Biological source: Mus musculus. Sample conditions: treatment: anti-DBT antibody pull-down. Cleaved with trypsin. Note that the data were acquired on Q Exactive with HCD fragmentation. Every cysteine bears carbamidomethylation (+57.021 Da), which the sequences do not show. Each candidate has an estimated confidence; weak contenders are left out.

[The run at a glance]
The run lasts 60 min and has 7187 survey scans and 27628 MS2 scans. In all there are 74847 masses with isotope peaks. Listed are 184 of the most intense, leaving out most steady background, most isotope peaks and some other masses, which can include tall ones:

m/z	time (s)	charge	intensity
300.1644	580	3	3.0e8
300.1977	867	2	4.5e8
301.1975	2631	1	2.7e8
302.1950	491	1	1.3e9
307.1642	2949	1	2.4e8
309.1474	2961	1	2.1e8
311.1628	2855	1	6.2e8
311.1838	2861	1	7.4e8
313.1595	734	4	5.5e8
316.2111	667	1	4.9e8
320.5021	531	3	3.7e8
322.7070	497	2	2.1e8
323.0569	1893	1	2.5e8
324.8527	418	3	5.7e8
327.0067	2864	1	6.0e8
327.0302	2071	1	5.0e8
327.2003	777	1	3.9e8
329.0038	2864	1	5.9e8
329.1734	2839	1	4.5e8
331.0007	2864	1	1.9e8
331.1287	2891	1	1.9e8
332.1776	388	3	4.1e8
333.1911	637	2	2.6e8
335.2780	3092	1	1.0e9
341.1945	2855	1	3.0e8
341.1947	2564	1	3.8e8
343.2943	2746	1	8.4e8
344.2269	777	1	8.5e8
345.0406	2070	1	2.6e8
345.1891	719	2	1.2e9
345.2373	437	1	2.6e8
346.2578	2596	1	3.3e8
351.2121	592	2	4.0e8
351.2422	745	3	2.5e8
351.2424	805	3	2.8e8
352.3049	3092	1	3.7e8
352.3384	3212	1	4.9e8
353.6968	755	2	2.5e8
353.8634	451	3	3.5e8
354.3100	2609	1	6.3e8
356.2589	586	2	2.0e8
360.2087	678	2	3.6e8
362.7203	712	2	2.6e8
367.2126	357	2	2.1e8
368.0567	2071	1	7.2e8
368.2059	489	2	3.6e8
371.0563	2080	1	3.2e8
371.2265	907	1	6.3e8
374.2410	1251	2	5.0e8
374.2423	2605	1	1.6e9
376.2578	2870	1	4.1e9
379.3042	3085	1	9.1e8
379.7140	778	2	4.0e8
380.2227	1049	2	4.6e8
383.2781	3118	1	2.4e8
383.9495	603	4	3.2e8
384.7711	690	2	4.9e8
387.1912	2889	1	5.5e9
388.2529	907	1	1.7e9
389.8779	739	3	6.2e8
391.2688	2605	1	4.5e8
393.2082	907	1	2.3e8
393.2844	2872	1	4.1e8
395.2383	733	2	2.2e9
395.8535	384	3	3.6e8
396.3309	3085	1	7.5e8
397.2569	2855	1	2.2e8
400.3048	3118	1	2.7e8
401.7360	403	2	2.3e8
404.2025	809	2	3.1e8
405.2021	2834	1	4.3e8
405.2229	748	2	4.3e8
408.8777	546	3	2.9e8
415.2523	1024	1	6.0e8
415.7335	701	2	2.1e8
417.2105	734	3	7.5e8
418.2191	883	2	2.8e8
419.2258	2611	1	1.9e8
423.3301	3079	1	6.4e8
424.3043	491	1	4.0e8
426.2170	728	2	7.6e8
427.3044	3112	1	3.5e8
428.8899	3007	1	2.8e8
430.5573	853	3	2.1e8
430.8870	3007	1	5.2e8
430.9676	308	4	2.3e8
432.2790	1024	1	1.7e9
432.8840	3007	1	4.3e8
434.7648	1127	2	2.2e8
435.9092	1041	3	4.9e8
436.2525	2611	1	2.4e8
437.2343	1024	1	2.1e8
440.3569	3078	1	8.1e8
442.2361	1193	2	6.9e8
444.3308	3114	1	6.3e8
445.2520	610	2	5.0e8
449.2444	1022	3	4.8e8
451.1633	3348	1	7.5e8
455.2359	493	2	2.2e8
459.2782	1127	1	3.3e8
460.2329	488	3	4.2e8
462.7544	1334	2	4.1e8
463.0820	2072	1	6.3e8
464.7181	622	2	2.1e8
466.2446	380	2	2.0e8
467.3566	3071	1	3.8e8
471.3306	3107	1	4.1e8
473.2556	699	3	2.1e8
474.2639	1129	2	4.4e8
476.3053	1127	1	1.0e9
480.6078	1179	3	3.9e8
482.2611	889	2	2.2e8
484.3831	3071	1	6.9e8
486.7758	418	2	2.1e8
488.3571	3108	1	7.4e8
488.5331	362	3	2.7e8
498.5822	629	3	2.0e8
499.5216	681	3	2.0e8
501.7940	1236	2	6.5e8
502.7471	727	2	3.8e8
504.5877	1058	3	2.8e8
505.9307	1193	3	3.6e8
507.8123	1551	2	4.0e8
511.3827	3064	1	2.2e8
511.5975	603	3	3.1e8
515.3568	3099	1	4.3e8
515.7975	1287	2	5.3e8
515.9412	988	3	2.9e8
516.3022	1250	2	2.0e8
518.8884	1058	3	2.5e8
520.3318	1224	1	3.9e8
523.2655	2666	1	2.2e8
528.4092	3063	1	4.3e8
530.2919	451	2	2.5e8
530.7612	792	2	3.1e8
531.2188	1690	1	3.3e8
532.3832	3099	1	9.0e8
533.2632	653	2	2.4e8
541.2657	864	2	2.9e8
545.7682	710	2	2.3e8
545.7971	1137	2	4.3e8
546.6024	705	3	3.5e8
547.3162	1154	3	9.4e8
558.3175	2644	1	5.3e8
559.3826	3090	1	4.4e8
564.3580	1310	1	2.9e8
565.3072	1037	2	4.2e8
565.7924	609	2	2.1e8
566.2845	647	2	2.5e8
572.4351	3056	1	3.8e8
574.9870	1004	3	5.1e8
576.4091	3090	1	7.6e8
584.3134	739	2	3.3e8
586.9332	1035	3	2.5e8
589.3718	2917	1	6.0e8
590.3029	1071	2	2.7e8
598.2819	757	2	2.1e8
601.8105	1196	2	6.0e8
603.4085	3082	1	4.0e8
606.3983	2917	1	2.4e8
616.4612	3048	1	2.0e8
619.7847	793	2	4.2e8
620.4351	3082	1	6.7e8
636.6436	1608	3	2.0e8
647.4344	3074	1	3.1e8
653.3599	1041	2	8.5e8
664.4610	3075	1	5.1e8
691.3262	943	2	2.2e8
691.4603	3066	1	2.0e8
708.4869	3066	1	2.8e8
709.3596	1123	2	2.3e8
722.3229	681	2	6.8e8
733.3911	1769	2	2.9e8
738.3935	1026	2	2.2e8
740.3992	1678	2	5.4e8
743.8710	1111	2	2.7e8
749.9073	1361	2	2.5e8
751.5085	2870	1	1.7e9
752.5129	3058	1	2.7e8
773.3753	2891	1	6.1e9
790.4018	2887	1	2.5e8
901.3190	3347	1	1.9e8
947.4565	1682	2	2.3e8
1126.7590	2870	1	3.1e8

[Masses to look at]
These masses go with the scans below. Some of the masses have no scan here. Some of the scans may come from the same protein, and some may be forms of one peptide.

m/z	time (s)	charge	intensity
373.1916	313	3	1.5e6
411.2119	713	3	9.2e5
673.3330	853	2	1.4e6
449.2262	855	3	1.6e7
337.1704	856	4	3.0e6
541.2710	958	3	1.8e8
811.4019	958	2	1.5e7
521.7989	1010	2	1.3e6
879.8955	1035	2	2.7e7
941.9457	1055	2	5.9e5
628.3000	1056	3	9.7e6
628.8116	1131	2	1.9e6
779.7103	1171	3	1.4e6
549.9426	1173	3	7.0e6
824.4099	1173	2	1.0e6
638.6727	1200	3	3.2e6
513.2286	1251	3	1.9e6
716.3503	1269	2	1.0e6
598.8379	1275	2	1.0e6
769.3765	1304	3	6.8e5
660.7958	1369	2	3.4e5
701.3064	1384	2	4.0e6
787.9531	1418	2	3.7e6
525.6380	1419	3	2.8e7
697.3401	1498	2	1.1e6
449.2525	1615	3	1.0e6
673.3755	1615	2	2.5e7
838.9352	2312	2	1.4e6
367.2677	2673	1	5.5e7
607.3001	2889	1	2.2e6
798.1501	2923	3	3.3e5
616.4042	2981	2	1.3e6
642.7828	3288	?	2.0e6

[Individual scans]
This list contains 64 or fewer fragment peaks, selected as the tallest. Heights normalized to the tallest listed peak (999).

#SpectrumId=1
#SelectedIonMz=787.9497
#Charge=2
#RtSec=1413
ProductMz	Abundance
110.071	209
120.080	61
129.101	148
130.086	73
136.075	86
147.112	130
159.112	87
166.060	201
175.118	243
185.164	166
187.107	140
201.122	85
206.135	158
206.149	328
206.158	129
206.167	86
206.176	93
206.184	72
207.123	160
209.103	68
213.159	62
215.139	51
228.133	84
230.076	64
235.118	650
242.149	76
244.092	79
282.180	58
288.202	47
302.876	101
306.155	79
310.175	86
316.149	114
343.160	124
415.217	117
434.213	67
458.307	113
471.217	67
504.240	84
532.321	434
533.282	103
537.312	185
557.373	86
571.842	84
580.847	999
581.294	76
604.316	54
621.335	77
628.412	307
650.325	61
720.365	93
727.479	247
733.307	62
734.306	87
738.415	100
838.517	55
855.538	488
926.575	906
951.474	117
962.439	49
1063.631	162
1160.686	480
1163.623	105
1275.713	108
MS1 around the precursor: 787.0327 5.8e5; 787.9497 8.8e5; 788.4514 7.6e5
Top hit: VSLDPHAQVAVGILR, 99%
Source protein: Glycogen debranching enzyme (Agl, F8VPN4)
Peak annotations: 110.071 immonium H, 159.112 a2, 175.118 y1, 187.107 b2, 201.122 int SL, 207.123 int PH-CO, 209.103 int HA, 228.133 int QV, 235.118 int PH, 282.180 b3-H2O, 288.202 y2, 306.155 int PHA, 316.149 int SLD, 415.217 b4, 434.213 int PHAQ, 458.307 y4, 532.321 y10^2+, 533.282 int PHAQV, 557.373 y5, 580.847 y11^2+, 604.316 int PHAQVA, 628.412 y6, 720.365 b7, 727.479 y7, 738.415 y14^2+, 838.517 y8-NH3, 855.538 y8, 926.575 y9, 1063.631 y10, 1160.686 y11, 1275.713 y12

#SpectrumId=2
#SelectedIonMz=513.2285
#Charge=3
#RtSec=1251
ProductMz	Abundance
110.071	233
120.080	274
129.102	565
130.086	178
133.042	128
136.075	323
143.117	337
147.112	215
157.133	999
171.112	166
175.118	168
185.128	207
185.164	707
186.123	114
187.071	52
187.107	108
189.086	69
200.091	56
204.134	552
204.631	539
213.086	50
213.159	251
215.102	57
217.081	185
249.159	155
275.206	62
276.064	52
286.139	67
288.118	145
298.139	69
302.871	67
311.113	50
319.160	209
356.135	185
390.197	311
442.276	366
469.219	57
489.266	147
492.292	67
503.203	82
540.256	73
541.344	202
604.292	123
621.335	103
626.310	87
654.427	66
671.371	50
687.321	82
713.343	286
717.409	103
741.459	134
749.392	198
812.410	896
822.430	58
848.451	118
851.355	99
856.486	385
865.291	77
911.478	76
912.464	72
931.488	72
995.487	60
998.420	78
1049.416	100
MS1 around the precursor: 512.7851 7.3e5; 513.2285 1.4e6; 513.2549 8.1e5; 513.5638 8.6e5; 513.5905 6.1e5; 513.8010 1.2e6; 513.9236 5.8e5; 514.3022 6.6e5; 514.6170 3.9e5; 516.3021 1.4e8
Top hit: ALW(diox)HFSCDVADGK, 85%
Source protein: Glycogen debranching enzyme (Agl, F8VPN4)
Peak annotations: 110.071 immonium H, 120.080 immonium F, 129.102 y1-H2O, 130.086 y1-NH3, 133.042 immonium C(cam), 147.112 y1, 157.133 a2, 185.128 b2, 186.123 y2-H2O, 187.107 y2-NH3, 204.134 y2, 286.139 int DVA, 319.160 y3, 390.197 y4, 469.219 int LW(diox)H, 489.266 y5, 503.203 int W(diox)HF, 540.256 b4, 604.292 y6, 687.321 b5, 851.355 y8, 998.420 y9, 1049.416 b8

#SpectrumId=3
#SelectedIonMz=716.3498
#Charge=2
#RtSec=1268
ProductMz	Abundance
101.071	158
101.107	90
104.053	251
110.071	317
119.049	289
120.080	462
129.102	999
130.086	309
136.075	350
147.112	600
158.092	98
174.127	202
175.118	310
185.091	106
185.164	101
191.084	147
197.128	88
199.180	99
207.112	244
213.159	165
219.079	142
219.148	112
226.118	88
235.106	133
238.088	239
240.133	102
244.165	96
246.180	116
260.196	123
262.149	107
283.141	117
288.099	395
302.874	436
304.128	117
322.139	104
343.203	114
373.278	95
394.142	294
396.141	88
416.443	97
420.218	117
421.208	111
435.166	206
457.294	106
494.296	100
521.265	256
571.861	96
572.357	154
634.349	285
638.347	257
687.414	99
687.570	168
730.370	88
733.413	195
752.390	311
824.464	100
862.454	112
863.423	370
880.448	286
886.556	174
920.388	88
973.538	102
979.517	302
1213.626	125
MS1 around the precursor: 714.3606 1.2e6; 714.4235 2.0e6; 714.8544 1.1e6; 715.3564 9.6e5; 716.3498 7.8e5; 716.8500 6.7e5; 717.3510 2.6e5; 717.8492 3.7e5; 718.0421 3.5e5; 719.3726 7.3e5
Top hit: MSSFVQNGSTFVK, 99%
Source protein: Glycogen debranching enzyme (Agl, F8VPN4)
Peak annotations: 101.071 immonium Q, 101.107 immonium K, 104.053 immonium M, 120.080 immonium F, 129.102 y1-H2O, 130.086 y1-NH3, 147.112 y1, 191.084 a2, 219.079 b2, 246.180 y2, 288.099 b3-H2O, 304.128 int SSF-H2O, 322.139 int SSF, 421.208 int SSFV, 435.166 b4-H2O, 494.296 y4, 638.347 y6, 752.390 y7, 863.423 y8-NH3, 880.448 y8, 920.388 b9-H2O, 979.517 y9, 1213.626 y11

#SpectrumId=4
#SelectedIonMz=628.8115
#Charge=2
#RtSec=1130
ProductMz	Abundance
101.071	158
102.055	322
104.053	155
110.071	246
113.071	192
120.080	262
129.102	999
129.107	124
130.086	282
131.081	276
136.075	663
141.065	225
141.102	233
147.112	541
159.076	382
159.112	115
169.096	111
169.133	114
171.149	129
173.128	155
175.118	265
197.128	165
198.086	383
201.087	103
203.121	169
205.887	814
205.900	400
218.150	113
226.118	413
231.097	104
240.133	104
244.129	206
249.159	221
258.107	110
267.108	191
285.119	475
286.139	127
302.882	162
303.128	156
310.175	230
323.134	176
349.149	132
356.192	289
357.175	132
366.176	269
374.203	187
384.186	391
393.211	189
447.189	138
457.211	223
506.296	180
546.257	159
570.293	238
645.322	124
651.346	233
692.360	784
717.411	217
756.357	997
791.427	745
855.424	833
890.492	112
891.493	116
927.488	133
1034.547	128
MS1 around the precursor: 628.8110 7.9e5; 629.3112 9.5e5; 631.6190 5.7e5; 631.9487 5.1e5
Top hit: GTGSVVGELM(ox)YK, 99%
Source protein: Electrogenic aspartate/glutamate antiporter SLC25A12, mitochondrial (Slc25a12, Q8BH59)
Peak annotations: 102.055 immonium E, 104.053 immonium M, 129.102 y1-H2O, 130.086 y1-NH3, 131.081 a2, 136.075 immonium Y, 141.065 b2-H2O, 147.112 y1, 159.076 b2, 198.086 b3-H2O, 226.118 int GSV-H2O, 244.129 int GSV, 285.119 b4-H2O, 286.139 int VGE, 303.128 b4, 310.175 y2, 384.186 b5-H2O, 393.211 y3-CH4SO, 447.189 int GELM(ox), 457.211 y3, 506.296 y4-CH4SO, 570.293 y4, 692.360 y6-CH4SO, 756.357 y6, 791.427 y7-CH4SO, 855.424 y7, 890.492 y8-CH4SO, 891.493 y8-CH4SO iso1, 1034.547 y10-CH4SO

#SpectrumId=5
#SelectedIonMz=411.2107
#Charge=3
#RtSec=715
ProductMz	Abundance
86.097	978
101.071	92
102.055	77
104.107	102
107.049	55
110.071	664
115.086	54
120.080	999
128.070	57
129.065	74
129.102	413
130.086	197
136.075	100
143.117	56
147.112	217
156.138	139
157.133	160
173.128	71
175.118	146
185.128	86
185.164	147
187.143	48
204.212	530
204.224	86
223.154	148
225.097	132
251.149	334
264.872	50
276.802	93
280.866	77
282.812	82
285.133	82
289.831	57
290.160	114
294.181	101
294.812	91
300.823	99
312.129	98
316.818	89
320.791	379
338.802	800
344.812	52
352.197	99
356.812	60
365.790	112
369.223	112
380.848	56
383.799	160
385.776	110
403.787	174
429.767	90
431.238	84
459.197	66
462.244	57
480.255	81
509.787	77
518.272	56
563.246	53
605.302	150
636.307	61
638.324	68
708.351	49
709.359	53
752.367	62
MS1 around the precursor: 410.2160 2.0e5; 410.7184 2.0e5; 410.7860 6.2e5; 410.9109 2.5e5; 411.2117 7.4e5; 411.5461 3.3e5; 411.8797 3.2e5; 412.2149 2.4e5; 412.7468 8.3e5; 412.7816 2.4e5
Top hit: HLTQFSSHFK, 99%
Source protein: Glycogen debranching enzyme (Agl, F8VPN4)
Peak annotations: 86.097 immonium L/I, 101.071 immonium Q, 110.071 immonium H, 120.080 immonium F, 129.102 y1-H2O, 130.086 y1-NH3, 147.112 y1, 223.154 a2, 225.097 int SH, 251.149 b2, 285.133 int HF, 294.181 y2, 312.129 int SSH, 352.197 b3, 431.238 y3, 459.197 int FSSH, 462.244 b4-H2O, 480.255 b4, 518.272 y4, 605.302 y5, 752.367 y6

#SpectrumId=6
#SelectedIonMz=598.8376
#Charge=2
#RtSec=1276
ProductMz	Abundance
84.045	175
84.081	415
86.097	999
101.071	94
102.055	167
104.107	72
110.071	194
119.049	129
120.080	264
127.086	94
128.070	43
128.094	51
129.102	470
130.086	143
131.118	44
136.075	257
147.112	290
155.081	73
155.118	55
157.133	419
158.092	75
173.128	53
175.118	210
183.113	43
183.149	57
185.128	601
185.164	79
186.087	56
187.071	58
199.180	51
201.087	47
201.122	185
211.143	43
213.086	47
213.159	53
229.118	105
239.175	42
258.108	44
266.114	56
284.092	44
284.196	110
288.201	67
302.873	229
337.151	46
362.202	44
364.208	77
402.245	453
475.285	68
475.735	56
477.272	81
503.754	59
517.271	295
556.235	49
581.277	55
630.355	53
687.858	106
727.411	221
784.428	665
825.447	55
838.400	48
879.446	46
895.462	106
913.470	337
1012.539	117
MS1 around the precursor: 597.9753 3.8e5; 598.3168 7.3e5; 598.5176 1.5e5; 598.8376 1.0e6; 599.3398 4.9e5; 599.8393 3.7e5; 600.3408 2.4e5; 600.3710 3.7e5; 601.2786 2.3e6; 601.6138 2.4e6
Top hit: ALVEGPLN(deam)NLR, 85%
Source protein: Regulator of nonsense transcripts 1 (Upf1, Q9EPU0)
Peak annotations: 84.045 immonium E-H2O, 86.097 immonium L/I, 102.055 immonium E, 127.086 int GP-CO, 155.081 int GP, 157.133 a2, 158.092 y1-NH3, 175.118 y1, 183.149 int PL-CO, 185.128 b2, 185.164 int LV-CO, 187.071 int EG, 201.122 int VE-CO, 211.143 int PL, 213.159 int LV, 229.118 int VE, 284.196 b3, 288.201 y2, 364.208 y6^2+, 402.245 y3, 517.271 y4, 630.355 y5, 727.411 y6, 784.428 y7, 895.462 y8-H2O, 913.470 y8, 1012.539 y9

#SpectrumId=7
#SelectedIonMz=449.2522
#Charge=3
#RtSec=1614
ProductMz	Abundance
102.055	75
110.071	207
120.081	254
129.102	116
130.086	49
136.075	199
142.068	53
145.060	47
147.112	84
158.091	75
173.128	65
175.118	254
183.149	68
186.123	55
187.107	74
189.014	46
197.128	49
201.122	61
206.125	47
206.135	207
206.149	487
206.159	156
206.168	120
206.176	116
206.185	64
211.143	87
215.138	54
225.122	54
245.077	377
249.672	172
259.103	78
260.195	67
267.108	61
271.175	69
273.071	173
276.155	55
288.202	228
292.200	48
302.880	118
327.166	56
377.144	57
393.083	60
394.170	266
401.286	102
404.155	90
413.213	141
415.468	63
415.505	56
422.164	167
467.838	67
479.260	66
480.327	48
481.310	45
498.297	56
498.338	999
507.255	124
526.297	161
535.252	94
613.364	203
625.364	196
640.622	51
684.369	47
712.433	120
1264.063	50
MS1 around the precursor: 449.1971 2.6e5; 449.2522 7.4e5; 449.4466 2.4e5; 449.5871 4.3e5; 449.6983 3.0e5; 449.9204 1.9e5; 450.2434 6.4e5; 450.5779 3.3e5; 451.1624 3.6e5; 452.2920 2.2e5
Top hit: SGGGYIVVDPILR, 99%
Source protein: Glycogen debranching enzyme (Agl, F8VPN4)
Peak annotations: 136.075 immonium Y, 145.060 b2, 158.091 y1-NH3, 175.118 y1, 249.672 y4^2+, 259.103 b4, 271.175 y2-NH3, 288.202 y2, 394.170 a5, 401.286 y3, 404.155 b5-H2O, 422.164 b5, 480.327 y4-H2O, 481.310 y4-NH3, 498.338 y4, 507.255 a6, 535.252 b6, 613.364 y5, 712.433 y6

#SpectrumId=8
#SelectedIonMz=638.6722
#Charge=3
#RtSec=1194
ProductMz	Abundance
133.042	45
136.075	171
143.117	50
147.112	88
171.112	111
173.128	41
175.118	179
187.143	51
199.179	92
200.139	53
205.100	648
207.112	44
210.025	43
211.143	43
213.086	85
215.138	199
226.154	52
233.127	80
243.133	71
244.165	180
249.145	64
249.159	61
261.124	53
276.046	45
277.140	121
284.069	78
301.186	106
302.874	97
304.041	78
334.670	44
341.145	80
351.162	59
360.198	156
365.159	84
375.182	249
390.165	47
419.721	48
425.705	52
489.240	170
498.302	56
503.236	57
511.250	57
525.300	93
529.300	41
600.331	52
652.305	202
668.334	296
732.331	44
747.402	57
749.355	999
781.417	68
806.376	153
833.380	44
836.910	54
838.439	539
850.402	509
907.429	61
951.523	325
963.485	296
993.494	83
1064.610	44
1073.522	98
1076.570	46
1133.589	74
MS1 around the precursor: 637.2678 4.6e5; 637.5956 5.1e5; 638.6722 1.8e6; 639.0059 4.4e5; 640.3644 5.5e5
Top hit: AGAKPDQIGIITPYEGQR, 99%
Source protein: Regulator of nonsense transcripts 1 (Upf1, Q9EPU0)
Peak annotations: 136.075 immonium Y, 143.117 int IG-CO, 171.112 int IG, 175.118 y1, 187.143 int IT-CO, 200.139 int AK, 213.086 int PD, 215.138 int IT, 226.154 int KP, 233.127 int PY-CO, 261.124 int PY, 334.670 b7^2+, 341.145 int PDQ, 360.198 y3, 375.182 y6^2+, 390.165 int PYE, 419.721 b9^2+, 425.705 y7^2+, 489.240 y4, 511.250 int PDQIG, 652.305 y5, 668.334 b7, 732.331 y6-NH3, 749.355 y6, 781.417 b8, 833.380 y7-NH3, 838.439 b9, 850.402 y7, 951.523 b10, 963.485 y8, 1064.610 b11, 1076.570 y9, 1133.589 y10

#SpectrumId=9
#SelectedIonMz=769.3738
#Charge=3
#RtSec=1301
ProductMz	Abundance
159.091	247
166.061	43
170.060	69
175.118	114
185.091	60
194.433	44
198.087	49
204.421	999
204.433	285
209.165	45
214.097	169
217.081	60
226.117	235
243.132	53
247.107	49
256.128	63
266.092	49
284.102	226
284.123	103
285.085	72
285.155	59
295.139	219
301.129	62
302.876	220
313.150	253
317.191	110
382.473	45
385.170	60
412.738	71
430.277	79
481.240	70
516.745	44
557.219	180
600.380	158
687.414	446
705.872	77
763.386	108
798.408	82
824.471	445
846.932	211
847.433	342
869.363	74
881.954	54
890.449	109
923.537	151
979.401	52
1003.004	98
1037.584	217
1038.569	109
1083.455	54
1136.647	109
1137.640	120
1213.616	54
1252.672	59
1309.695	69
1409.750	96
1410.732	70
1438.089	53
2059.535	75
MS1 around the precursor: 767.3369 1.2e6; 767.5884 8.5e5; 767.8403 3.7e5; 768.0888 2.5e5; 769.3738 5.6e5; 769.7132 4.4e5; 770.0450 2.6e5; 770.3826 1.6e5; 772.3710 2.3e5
Top hit: WNPGASPADTGDVN(deam)VHSGIIAAR, 75%; WNPGASPADTGDVNVHSGIIAAR selected as M+1, 5%; WN(deam)PGASPADTGDVNVHSGIIAAR, 5%
Source protein: Glycogen debranching enzyme (Agl, F8VPN4)
Peak annotations for the leading candidate: 159.091 immonium W, 175.118 y1, 226.117 int PGA, 256.128 int ASP, 284.102 b2-NH3, 284.123 int PAD, 301.129 b2, 313.150 int PGAS, 317.191 y3, 385.170 int PADT, 412.738 y8^2+, 430.277 y4, 481.240 int PGASPA, 557.219 int PADTGD, 600.380 y6, 687.414 y7, 705.872 y14^2+, 763.386 y15^2+, 824.471 y8, 847.433 y17^2+, 881.954 y18-H2O^2+, 923.537 y9, 1038.569 y10, 1137.640 y11, 1252.672 y12, 1309.695 y13, 1410.732 y14

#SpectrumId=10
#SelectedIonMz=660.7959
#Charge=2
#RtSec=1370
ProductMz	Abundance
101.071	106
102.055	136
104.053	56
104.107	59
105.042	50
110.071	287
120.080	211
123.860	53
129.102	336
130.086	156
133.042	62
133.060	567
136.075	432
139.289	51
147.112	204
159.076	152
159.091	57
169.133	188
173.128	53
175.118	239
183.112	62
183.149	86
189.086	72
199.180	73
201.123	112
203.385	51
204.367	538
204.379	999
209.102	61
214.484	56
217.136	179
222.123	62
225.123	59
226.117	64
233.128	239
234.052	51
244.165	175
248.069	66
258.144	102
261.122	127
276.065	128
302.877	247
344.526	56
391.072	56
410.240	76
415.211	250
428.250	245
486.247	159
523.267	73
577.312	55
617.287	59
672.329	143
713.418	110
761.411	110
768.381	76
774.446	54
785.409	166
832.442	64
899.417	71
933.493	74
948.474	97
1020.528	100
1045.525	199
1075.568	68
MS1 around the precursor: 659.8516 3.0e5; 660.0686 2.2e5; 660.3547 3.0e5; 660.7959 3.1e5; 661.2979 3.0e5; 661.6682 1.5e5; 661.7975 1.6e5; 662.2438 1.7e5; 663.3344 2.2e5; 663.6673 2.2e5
Top hit: DCPYLWAHMK, 99%
Source protein: Glycogen debranching enzyme (Agl, F8VPN4)
Peak annotations: 104.053 immonium M, 110.071 immonium H, 129.102 y1-H2O, 130.086 y1-NH3, 133.042 immonium C(cam), 136.075 immonium Y, 147.112 y1, 159.091 immonium W, 248.069 a2, 261.122 y2-NH3, 276.065 b2, 415.211 y3, 486.247 y4, 523.267 y8^2+, 672.329 y5, 768.381 y6-NH3, 785.409 y6, 948.474 y7, 1045.525 y8

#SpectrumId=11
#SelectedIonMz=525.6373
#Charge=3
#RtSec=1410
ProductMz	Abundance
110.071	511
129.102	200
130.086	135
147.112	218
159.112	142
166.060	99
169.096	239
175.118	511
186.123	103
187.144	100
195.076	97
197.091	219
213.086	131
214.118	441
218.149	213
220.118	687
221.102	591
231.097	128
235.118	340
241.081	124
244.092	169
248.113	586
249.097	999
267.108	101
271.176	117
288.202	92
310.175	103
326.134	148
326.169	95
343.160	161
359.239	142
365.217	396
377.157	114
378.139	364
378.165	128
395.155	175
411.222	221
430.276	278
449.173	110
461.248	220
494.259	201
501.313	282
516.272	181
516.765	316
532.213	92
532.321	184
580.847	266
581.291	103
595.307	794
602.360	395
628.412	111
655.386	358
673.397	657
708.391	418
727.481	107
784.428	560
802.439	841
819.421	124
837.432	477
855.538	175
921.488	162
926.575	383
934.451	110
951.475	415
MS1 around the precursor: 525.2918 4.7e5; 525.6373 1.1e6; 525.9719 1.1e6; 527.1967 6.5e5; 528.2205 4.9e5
Same neutral mass as scan 1, at another charge and at about the same time. Shared peaks include scan 1's y1, y2, y6, y7, y8, y9, y10^2+ and y11^2+.
Top hit: VSLDPHAQVAVGILR, 99%
Source protein: Glycogen debranching enzyme (Agl, F8VPN4)
Peak annotations: 110.071 immonium H, 159.112 a2, 169.096 b2-H2O, 175.118 y1, 271.176 y2-NH3, 288.202 y2, 494.259 b5-H2O, 532.321 y10^2+, 580.847 y11^2+, 628.412 y6, 727.481 y7, 855.538 y8, 926.575 y9

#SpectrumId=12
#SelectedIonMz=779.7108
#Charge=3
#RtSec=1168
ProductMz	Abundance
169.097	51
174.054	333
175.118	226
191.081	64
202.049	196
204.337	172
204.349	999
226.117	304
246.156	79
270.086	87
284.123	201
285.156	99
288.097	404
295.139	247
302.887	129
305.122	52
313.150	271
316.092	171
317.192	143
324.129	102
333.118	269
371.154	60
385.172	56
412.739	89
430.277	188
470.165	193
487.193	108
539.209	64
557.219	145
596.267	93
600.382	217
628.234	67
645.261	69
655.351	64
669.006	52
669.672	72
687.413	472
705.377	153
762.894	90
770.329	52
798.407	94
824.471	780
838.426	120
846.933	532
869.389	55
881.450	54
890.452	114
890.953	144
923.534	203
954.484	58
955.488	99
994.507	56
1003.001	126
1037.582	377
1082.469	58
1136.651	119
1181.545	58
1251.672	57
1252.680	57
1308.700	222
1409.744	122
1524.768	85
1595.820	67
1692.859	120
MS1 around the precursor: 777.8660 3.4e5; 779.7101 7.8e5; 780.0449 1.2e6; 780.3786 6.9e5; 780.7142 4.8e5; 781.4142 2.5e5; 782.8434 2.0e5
Top hit: W(diox)NPGASPADTGDVNVHSGIIAAR, 90%
Source protein: Glycogen debranching enzyme (Agl, F8VPN4)
Peak annotations: 169.097 int PA, 175.118 y1, 191.081 a1, 226.117 int PGA, 246.156 y2, 284.123 int PAD, 305.122 a2, 313.150 int PGAS, 316.092 b2-NH3, 317.192 y3, 333.118 b2, 371.154 int SPAD, 385.172 int PADT, 412.739 y8^2+, 430.277 y4, 470.165 b4-NH3, 487.193 b4, 557.219 int PADTGD, 600.382 y6, 628.234 b6-NH3, 645.261 b6, 669.006 y21^3+, 687.413 y7, 705.377 y14^2+, 762.894 y15^2+, 798.407 y16^2+, 824.471 y8, 838.426 y17-NH3^2+, 846.933 y17^2+, 881.450 y18-H2O^2+, 890.452 y18^2+, 890.953 y18^2+ iso1, 923.534 y9, 954.484 y20^2+, 1003.001 y21^2+, 1037.582 y10, 1136.651 y11, 1251.672 y12, 1252.680 y12 iso1, 1308.700 y13, 1409.744 y14, 1524.768 y15, 1595.820 y16, 1692.859 y17

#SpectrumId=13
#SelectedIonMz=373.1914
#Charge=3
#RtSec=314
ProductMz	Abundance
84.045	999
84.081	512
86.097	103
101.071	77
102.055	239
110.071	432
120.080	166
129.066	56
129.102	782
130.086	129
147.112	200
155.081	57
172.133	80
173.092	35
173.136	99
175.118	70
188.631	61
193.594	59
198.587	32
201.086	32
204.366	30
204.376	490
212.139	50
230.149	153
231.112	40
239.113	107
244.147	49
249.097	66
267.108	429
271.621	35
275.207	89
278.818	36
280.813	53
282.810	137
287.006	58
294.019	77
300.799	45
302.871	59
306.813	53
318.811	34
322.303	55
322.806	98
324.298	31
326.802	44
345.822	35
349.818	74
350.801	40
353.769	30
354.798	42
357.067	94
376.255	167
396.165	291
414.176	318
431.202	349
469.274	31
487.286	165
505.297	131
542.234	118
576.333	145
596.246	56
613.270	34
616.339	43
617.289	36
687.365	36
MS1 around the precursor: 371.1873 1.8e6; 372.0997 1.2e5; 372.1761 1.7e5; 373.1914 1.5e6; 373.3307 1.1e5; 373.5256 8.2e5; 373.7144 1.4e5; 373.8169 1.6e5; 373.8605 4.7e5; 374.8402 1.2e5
Top hit: HEFQAETKK, 99%
Source protein: Heat shock protein 75 kDa, mitochondrial (Trap1, Q9CQN1)
Peak annotations: 84.045 immonium E-H2O, 84.081 immonium K-NH3, 101.071 immonium Q, 102.055 immonium E, 110.071 immonium H, 120.080 immonium F, 129.102 y1-H2O, 130.086 y1-NH3, 147.112 y1, 188.631 y3^2+, 198.587 b3-H2O^2+, 239.113 a2, 244.147 y4-H2O^2+, 249.097 b2-H2O, 267.108 b2, 271.621 b4^2+, 275.207 y2, 376.255 y3, 396.165 b3-H2O, 414.176 b3, 487.286 y4-H2O, 505.297 y4, 542.234 b4, 576.333 y5, 596.246 b5-NH3, 613.270 b5, 687.365 y6-NH3

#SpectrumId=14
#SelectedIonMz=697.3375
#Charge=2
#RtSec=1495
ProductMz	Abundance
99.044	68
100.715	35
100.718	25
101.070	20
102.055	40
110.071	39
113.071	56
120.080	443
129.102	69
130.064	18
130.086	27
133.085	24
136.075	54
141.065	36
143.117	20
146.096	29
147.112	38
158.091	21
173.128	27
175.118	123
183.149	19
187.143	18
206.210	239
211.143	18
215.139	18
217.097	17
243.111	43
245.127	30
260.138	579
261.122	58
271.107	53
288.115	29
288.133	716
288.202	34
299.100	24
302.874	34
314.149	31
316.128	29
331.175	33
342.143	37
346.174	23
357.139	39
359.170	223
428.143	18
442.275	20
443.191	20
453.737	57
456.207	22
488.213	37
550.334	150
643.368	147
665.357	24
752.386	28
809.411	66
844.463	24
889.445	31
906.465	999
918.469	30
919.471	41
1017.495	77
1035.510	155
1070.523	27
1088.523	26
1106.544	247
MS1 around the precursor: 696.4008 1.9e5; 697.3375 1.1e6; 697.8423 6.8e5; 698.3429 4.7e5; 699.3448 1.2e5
Top hit: (+26)-NFAEPGSDVYLR, 80%
Source protein: Glycogen debranching enzyme (Agl, F8VPN4), if the peptide is right
Peak annotations: 102.055 immonium E, 113.071 a1, 120.080 immonium F, 136.075 immonium Y, 141.065 b1, 158.091 y1-NH3, 175.118 y1, 260.138 a2, 271.107 b2-NH3, 288.133 b2, 288.202 y2, 331.175 a3, 342.143 b3-NH3, 357.139 int PGSD, 359.170 b3, 453.737 y8^2+, 456.207 int PGSDV, 488.213 b4, 550.334 y4, 665.357 y5, 752.386 y6, 809.411 y7, 889.445 y8-NH3, 906.465 y8, 1017.495 y9-H2O, 1035.510 y9, 1088.523 y10-H2O, 1106.544 y10

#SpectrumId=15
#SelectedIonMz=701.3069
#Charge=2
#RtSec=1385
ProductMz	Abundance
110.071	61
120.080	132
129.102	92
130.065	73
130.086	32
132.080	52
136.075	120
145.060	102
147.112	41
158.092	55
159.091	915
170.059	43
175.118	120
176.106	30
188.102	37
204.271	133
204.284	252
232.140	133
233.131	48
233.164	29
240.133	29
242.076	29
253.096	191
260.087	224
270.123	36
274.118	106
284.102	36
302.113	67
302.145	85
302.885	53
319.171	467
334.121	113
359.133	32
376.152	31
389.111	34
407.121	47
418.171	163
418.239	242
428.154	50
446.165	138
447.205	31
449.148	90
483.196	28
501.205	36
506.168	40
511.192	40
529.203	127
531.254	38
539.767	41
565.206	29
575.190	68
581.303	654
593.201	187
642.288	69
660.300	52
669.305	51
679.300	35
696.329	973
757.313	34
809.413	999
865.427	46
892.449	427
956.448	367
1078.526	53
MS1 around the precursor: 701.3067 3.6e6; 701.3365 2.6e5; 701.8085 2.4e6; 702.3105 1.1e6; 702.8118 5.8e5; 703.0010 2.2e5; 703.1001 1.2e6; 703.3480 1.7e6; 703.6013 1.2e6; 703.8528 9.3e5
Top hit: SGDWM(ox)IDYVSGR, 99%
Source protein: Glycogen debranching enzyme (Agl, F8VPN4)
Peak annotations: 136.075 immonium Y, 145.060 b2, 158.092 y1-NH3, 159.091 immonium W, 175.118 y1, 232.140 y2, 242.076 b3-H2O, 260.087 b3, 274.118 int DW-CO, 302.113 int DW, 302.145 y3-NH3, 319.171 y3, 334.121 int WM(ox), 359.133 int GDW, 376.152 int M(ox)ID, 418.171 a4, 418.239 y4, 428.154 b4-H2O, 446.165 b4, 447.205 int WM(ox)I, 449.148 int DWM(ox), 506.168 int GDWM(ox), 529.203 b5-CH4SO, 565.206 a5, 575.190 b5-H2O, 581.303 y5, 593.201 b5, 642.288 b6-CH4SO, 669.305 prec-CH4SO^2+, 679.300 y6-NH3, 696.329 y6, 757.313 b7-CH4SO, 809.413 y7, 892.449 y8-CH4SO, 956.448 y8, 1078.526 y9-CH4SO

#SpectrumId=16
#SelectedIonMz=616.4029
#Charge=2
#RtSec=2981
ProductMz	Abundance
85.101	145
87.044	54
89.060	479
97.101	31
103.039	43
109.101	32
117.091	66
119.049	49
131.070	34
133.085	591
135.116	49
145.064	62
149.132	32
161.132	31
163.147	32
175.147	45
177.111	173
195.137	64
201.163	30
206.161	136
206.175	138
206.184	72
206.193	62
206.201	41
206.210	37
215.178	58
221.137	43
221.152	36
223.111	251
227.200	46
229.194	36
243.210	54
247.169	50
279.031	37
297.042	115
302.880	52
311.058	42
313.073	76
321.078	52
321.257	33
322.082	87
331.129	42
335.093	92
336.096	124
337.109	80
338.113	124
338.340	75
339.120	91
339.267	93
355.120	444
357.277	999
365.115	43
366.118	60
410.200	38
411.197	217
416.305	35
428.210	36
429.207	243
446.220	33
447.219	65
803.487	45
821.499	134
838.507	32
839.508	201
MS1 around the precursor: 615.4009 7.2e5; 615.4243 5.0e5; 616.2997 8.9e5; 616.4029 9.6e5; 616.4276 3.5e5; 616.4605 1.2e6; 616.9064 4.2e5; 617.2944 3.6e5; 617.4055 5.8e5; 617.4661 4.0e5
Top hit: not identified

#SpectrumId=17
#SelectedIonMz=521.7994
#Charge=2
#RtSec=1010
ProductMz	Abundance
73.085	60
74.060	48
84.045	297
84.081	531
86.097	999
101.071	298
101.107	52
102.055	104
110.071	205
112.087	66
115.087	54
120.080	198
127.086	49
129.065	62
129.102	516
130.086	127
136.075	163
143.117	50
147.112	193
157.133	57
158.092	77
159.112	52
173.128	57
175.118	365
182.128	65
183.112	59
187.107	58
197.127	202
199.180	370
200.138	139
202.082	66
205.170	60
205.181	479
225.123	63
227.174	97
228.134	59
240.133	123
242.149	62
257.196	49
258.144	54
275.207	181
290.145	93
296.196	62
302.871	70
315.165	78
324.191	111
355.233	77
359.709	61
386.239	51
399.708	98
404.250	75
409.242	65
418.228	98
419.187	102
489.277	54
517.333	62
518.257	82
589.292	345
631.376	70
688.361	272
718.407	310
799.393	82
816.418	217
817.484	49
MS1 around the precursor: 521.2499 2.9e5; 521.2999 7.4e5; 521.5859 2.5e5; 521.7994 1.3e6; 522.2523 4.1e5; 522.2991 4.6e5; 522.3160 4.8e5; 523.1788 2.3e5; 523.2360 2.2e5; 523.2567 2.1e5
Top hit: LLQVAVEDR, 99%
Source protein: Dystrophin (Dmd, P11531)
Peak annotations: 84.045 immonium E-H2O, 86.097 immonium L/I, 101.071 immonium Q, 102.055 immonium E, 112.087 immonium R-NH3, 158.092 y1-NH3, 175.118 y1, 199.180 a2, 227.174 b2, 290.145 y2, 355.233 b3, 399.708 y7-H2O^2+, 419.187 y3, 518.257 y4, 589.292 y5, 688.361 y6, 799.393 y7-NH3, 816.418 y7

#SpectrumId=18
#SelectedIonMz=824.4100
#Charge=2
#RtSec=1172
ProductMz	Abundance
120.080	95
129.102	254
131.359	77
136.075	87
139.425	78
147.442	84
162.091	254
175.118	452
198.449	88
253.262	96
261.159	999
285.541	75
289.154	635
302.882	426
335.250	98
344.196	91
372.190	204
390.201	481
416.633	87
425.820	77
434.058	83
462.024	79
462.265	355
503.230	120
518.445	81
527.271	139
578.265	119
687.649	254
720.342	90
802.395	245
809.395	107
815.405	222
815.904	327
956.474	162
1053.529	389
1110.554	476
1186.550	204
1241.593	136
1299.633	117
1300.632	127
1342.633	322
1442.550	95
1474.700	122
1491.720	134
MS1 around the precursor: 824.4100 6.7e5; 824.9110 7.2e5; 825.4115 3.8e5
Top hit: (+26)-VYTMGPPREELSSR, 90%
Peak annotations: 136.075 immonium Y, 175.118 y1, 261.159 a2, 289.154 b2, 372.190 b3-H2O, 390.201 b3, 462.265 y4, 503.230 b4-H2O, 527.271 y9-NH3^2+, 578.265 b5, 815.405 prec-H2O^2+, 815.904 prec-H2O^2+ iso1, 956.474 y8-NH3, 1053.529 y9-NH3, 1110.554 y10-NH3, 1186.550 b10, 1241.593 y11-NH3, 1299.633 b11, 1300.632 b11 iso1, 1342.633 y12-NH3

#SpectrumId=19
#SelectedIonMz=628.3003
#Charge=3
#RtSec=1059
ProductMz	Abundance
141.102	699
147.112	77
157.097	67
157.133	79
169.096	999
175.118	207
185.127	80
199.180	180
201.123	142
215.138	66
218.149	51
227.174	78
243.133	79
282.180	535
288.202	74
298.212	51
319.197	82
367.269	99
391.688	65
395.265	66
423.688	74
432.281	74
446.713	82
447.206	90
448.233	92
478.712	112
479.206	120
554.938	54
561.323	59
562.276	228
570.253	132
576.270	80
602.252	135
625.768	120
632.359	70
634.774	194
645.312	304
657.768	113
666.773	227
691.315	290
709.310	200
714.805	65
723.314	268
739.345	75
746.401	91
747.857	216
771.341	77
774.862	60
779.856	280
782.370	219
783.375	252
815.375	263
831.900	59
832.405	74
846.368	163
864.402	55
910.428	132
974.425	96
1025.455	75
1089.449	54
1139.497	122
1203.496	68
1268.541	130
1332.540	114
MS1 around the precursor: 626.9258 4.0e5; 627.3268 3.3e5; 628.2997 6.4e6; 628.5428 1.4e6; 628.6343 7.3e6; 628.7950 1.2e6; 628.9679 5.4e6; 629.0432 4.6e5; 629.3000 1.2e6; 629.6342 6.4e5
Top hit: GVPALIENDQHM(ox)NCIR, 99%
Source protein: Glycogen debranching enzyme (Agl, F8VPN4)
Peak annotations: 157.097 b2, 175.118 y1, 282.180 int PAL, 288.202 y2, 298.212 int ALI, 391.688 y6-CH4SO^2+, 395.265 int PALI, 423.688 y6^2+, 448.233 y3, 479.206 y7-NH3^2+, 562.276 y4, 570.253 y9-CH4SO^2+, 576.270 y14^3+, 602.252 y9^2+, 634.774 y10-CH4SO^2+, 645.312 y5-CH4SO, 657.768 y10-H2O^2+, 666.773 y10^2+, 691.315 y11-CH4SO^2+, 709.310 y5, 714.805 y11-NH3^2+, 723.314 y11^2+, 747.857 y12-CH4SO^2+, 771.341 y12-NH3^2+, 779.856 y12^2+, 782.370 y6-CH4SO, 783.375 y13-CH4SO^2+, 815.375 y13^2+, 846.368 y6, 910.428 y7-CH4SO, 974.425 y7, 1025.455 y8-CH4SO, 1089.449 y8, 1139.497 y9-CH4SO, 1203.496 y9, 1268.541 y10-CH4SO, 1332.540 y10
Likely also present: VKEMTERLEDEEEM(ox)NAELTAK, charge 4, m/z 628.54; its peaks: 147.112 y1, 218.149 y2, 319.197 y3, 432.281 y4, 561.323 y5, 632.359 y6, 746.401 y7

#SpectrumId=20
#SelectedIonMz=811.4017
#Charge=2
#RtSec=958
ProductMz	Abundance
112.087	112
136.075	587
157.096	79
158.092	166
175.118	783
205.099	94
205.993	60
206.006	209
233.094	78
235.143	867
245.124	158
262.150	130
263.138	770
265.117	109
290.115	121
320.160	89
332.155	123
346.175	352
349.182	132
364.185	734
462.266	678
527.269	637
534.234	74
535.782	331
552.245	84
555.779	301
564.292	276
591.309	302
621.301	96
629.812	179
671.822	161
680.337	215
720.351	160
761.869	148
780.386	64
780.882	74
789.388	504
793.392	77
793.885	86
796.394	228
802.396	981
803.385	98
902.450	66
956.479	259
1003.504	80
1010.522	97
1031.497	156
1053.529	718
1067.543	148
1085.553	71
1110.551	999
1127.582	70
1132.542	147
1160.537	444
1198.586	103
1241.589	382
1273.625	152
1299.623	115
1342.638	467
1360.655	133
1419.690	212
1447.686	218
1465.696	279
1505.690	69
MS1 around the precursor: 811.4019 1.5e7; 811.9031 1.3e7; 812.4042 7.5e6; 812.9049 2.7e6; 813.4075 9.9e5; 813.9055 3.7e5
Against scan 18, the neutral mass is about 26.02 Da lighter. The peaks in common include that scan's y1 and y4. Moved by the same mass: scan 18's b2 to 263.138, b3 to 364.185, b5 to 552.245, b10 to 1160.537, b11 to 1273.625.
Top hit: VYTMGPPREELSSR, 99%
Peak annotations: 112.087 immonium R-NH3, 136.075 immonium Y, 158.092 y1-NH3, 175.118 y1, 205.099 int TM-CO, 233.094 int TM, 235.143 a2, 245.124 y2-NH3, 262.150 y2, 263.138 b2, 265.117 int YT, 290.115 int TMG, 332.155 y3-NH3, 346.175 b3-H2O, 349.182 y3, 364.185 b3, 462.266 y4, 527.269 y9-NH3^2+, 534.234 b5-H2O, 535.782 y9^2+, 552.245 b5, 555.779 y10-NH3^2+, 564.292 y10^2+, 591.309 y5, 621.301 y11-NH3^2+, 629.812 y11^2+, 671.822 b12-H2O^2+, 680.337 y12^2+, 720.351 y6, 761.869 y13^2+, 802.396 prec-H2O^2+, 902.450 b8, 956.479 y8-NH3, 1003.504 a9, 1031.497 b9, 1053.529 y9-NH3, 1110.551 y10-NH3, 1127.582 y10, 1132.542 a10, 1160.537 b10, 1241.589 y11-NH3, 1273.625 b11, 1342.638 b12-H2O, 1360.655 b12, 1419.690 a13, 1447.686 b13, 1505.690 y13-NH3

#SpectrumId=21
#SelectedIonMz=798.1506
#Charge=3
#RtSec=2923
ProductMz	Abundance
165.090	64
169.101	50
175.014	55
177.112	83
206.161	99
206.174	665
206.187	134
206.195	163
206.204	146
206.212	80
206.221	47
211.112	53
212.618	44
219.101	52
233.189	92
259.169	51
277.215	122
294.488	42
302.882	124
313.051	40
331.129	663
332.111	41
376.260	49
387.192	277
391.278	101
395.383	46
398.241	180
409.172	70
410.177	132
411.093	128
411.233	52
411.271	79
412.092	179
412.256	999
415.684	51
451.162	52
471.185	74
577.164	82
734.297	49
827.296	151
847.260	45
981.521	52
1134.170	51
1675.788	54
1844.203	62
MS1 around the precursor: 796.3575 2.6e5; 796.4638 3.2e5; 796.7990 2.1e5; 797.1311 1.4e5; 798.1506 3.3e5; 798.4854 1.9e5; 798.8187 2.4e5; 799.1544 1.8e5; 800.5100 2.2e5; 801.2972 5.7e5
Top hit: unassigned

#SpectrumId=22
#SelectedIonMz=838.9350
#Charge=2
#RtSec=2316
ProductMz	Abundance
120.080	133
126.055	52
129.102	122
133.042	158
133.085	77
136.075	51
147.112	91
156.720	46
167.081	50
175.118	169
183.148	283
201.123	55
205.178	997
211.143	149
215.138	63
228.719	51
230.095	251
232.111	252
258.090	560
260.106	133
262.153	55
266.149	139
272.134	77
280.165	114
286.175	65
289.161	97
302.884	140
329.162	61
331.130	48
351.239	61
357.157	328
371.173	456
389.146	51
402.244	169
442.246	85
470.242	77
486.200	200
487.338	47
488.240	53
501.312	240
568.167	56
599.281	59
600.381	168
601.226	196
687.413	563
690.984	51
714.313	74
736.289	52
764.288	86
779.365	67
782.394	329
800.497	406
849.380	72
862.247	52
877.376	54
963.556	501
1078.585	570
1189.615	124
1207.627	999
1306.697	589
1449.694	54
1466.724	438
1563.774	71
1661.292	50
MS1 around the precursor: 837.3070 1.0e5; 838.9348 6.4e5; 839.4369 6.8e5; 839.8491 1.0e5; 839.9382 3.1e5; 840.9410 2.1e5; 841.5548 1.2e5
Top hit: no peptide assigned

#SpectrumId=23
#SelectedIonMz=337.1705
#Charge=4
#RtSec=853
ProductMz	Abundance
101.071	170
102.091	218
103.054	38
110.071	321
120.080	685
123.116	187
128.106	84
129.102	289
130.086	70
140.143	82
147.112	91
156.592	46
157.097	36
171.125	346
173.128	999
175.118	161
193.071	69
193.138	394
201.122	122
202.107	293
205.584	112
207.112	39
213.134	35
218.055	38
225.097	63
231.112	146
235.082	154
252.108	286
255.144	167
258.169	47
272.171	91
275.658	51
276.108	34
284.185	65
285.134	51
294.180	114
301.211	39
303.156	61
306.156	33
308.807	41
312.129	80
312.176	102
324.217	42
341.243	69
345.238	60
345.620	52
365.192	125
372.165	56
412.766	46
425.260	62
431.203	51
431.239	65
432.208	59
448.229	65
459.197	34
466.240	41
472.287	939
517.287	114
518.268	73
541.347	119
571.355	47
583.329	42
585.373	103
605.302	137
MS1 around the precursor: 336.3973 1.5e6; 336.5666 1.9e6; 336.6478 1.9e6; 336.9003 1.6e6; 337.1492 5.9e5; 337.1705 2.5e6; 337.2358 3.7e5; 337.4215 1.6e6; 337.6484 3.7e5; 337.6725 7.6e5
Compared with scan 5, this peptide measures about 114.04 Da heavier. Shared peaks include that scan's y1, y2, y3, y4 and y5. Moved by the same mass: that scan's b2 to 365.192 (b3 here), b3 to 466.240 (b4 here).
Top hit: NHLTQFSSHFK, 99%
Source protein: Glycogen debranching enzyme (Agl, F8VPN4)
Peak annotations: 101.071 immonium Q, 110.071 immonium H, 120.080 immonium F, 129.102 y1-H2O, 130.086 y1-NH3, 147.112 y1, 235.082 b2-NH3, 252.108 b2, 294.180 y2, 303.156 y5^2+, 312.129 int SSH, 365.192 b3, 372.165 int SHF, 431.239 y3, 432.208 y7-NH3^2+, 448.229 b4-H2O, 459.197 int FSSH, 466.240 b4, 518.268 y4, 605.302 y5

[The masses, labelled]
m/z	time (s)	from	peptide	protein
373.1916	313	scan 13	HEFQAETKK	Trap1
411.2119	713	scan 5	HLTQFSSHFK	Agl
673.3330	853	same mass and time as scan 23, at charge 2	NHLTQFSSHFK	Agl
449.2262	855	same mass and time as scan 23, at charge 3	NHLTQFSSHFK	Agl
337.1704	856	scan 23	NHLTQFSSHFK	Agl
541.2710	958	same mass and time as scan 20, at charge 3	VYTMGPPREELSSR	-
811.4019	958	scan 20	VYTMGPPREELSSR	-
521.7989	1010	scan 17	LLQVAVEDR	Dmd
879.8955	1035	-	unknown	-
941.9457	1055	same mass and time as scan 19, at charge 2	GVPALIENDQHM(ox)NCIR	Agl
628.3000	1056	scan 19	GVPALIENDQHM(ox)NCIR	Agl
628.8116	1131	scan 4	GTGSVVGELM(ox)YK	Slc25a12
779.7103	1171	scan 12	W(diox)NPGASPADTGDVNVHSGIIAAR	Agl
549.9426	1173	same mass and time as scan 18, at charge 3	(+26)-VYTMGPPREELSSR	-
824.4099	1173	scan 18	(+26)-VYTMGPPREELSSR	-
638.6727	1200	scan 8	AGAKPDQIGIITPYEGQR	Upf1
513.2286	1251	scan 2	ALW(diox)HFSCDVADGK	Agl
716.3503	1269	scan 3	MSSFVQNGSTFVK	Agl
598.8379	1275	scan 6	ALVEGPLN(deam)NLR	Upf1
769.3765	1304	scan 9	WNPGASPADTGDVN(deam)VHSGIIAAR (modification uncertain)	Agl
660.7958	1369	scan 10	DCPYLWAHMK	Agl
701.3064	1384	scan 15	SGDWM(ox)IDYVSGR	Agl
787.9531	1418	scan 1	VSLDPHAQVAVGILR	Agl
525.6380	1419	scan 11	VSLDPHAQVAVGILR	Agl
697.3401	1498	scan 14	(+26)-NFAEPGSDVYLR (uncertain)	Agl, if the peptide is right
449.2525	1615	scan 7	SGGGYIVVDPILR	Agl
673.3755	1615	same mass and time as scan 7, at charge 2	SGGGYIVVDPILR	Agl
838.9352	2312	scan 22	unknown	-
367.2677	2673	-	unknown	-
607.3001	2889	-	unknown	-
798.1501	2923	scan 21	unknown	-
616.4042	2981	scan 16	unknown	-
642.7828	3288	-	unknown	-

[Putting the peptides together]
- Scans 1, 2, 3, 5, 7, 9, 10, 11, 12, 15, 19 and 23: 10 peptides of Glycogen debranching enzyme (Agl, F8VPN4). These scans cover residues 102-114, 253-265, 270-285, 501-510, 680-702, 850-875, 962-973 and 1026-1038 of its 1532 residues. Scan 14 may belong here too.
- Scans 6 and 8: 2 peptides of Regulator of nonsense transcripts 1 (Upf1, Q9EPU0). These scans cover residues 789-806 and 903-913 of its 1124 residues.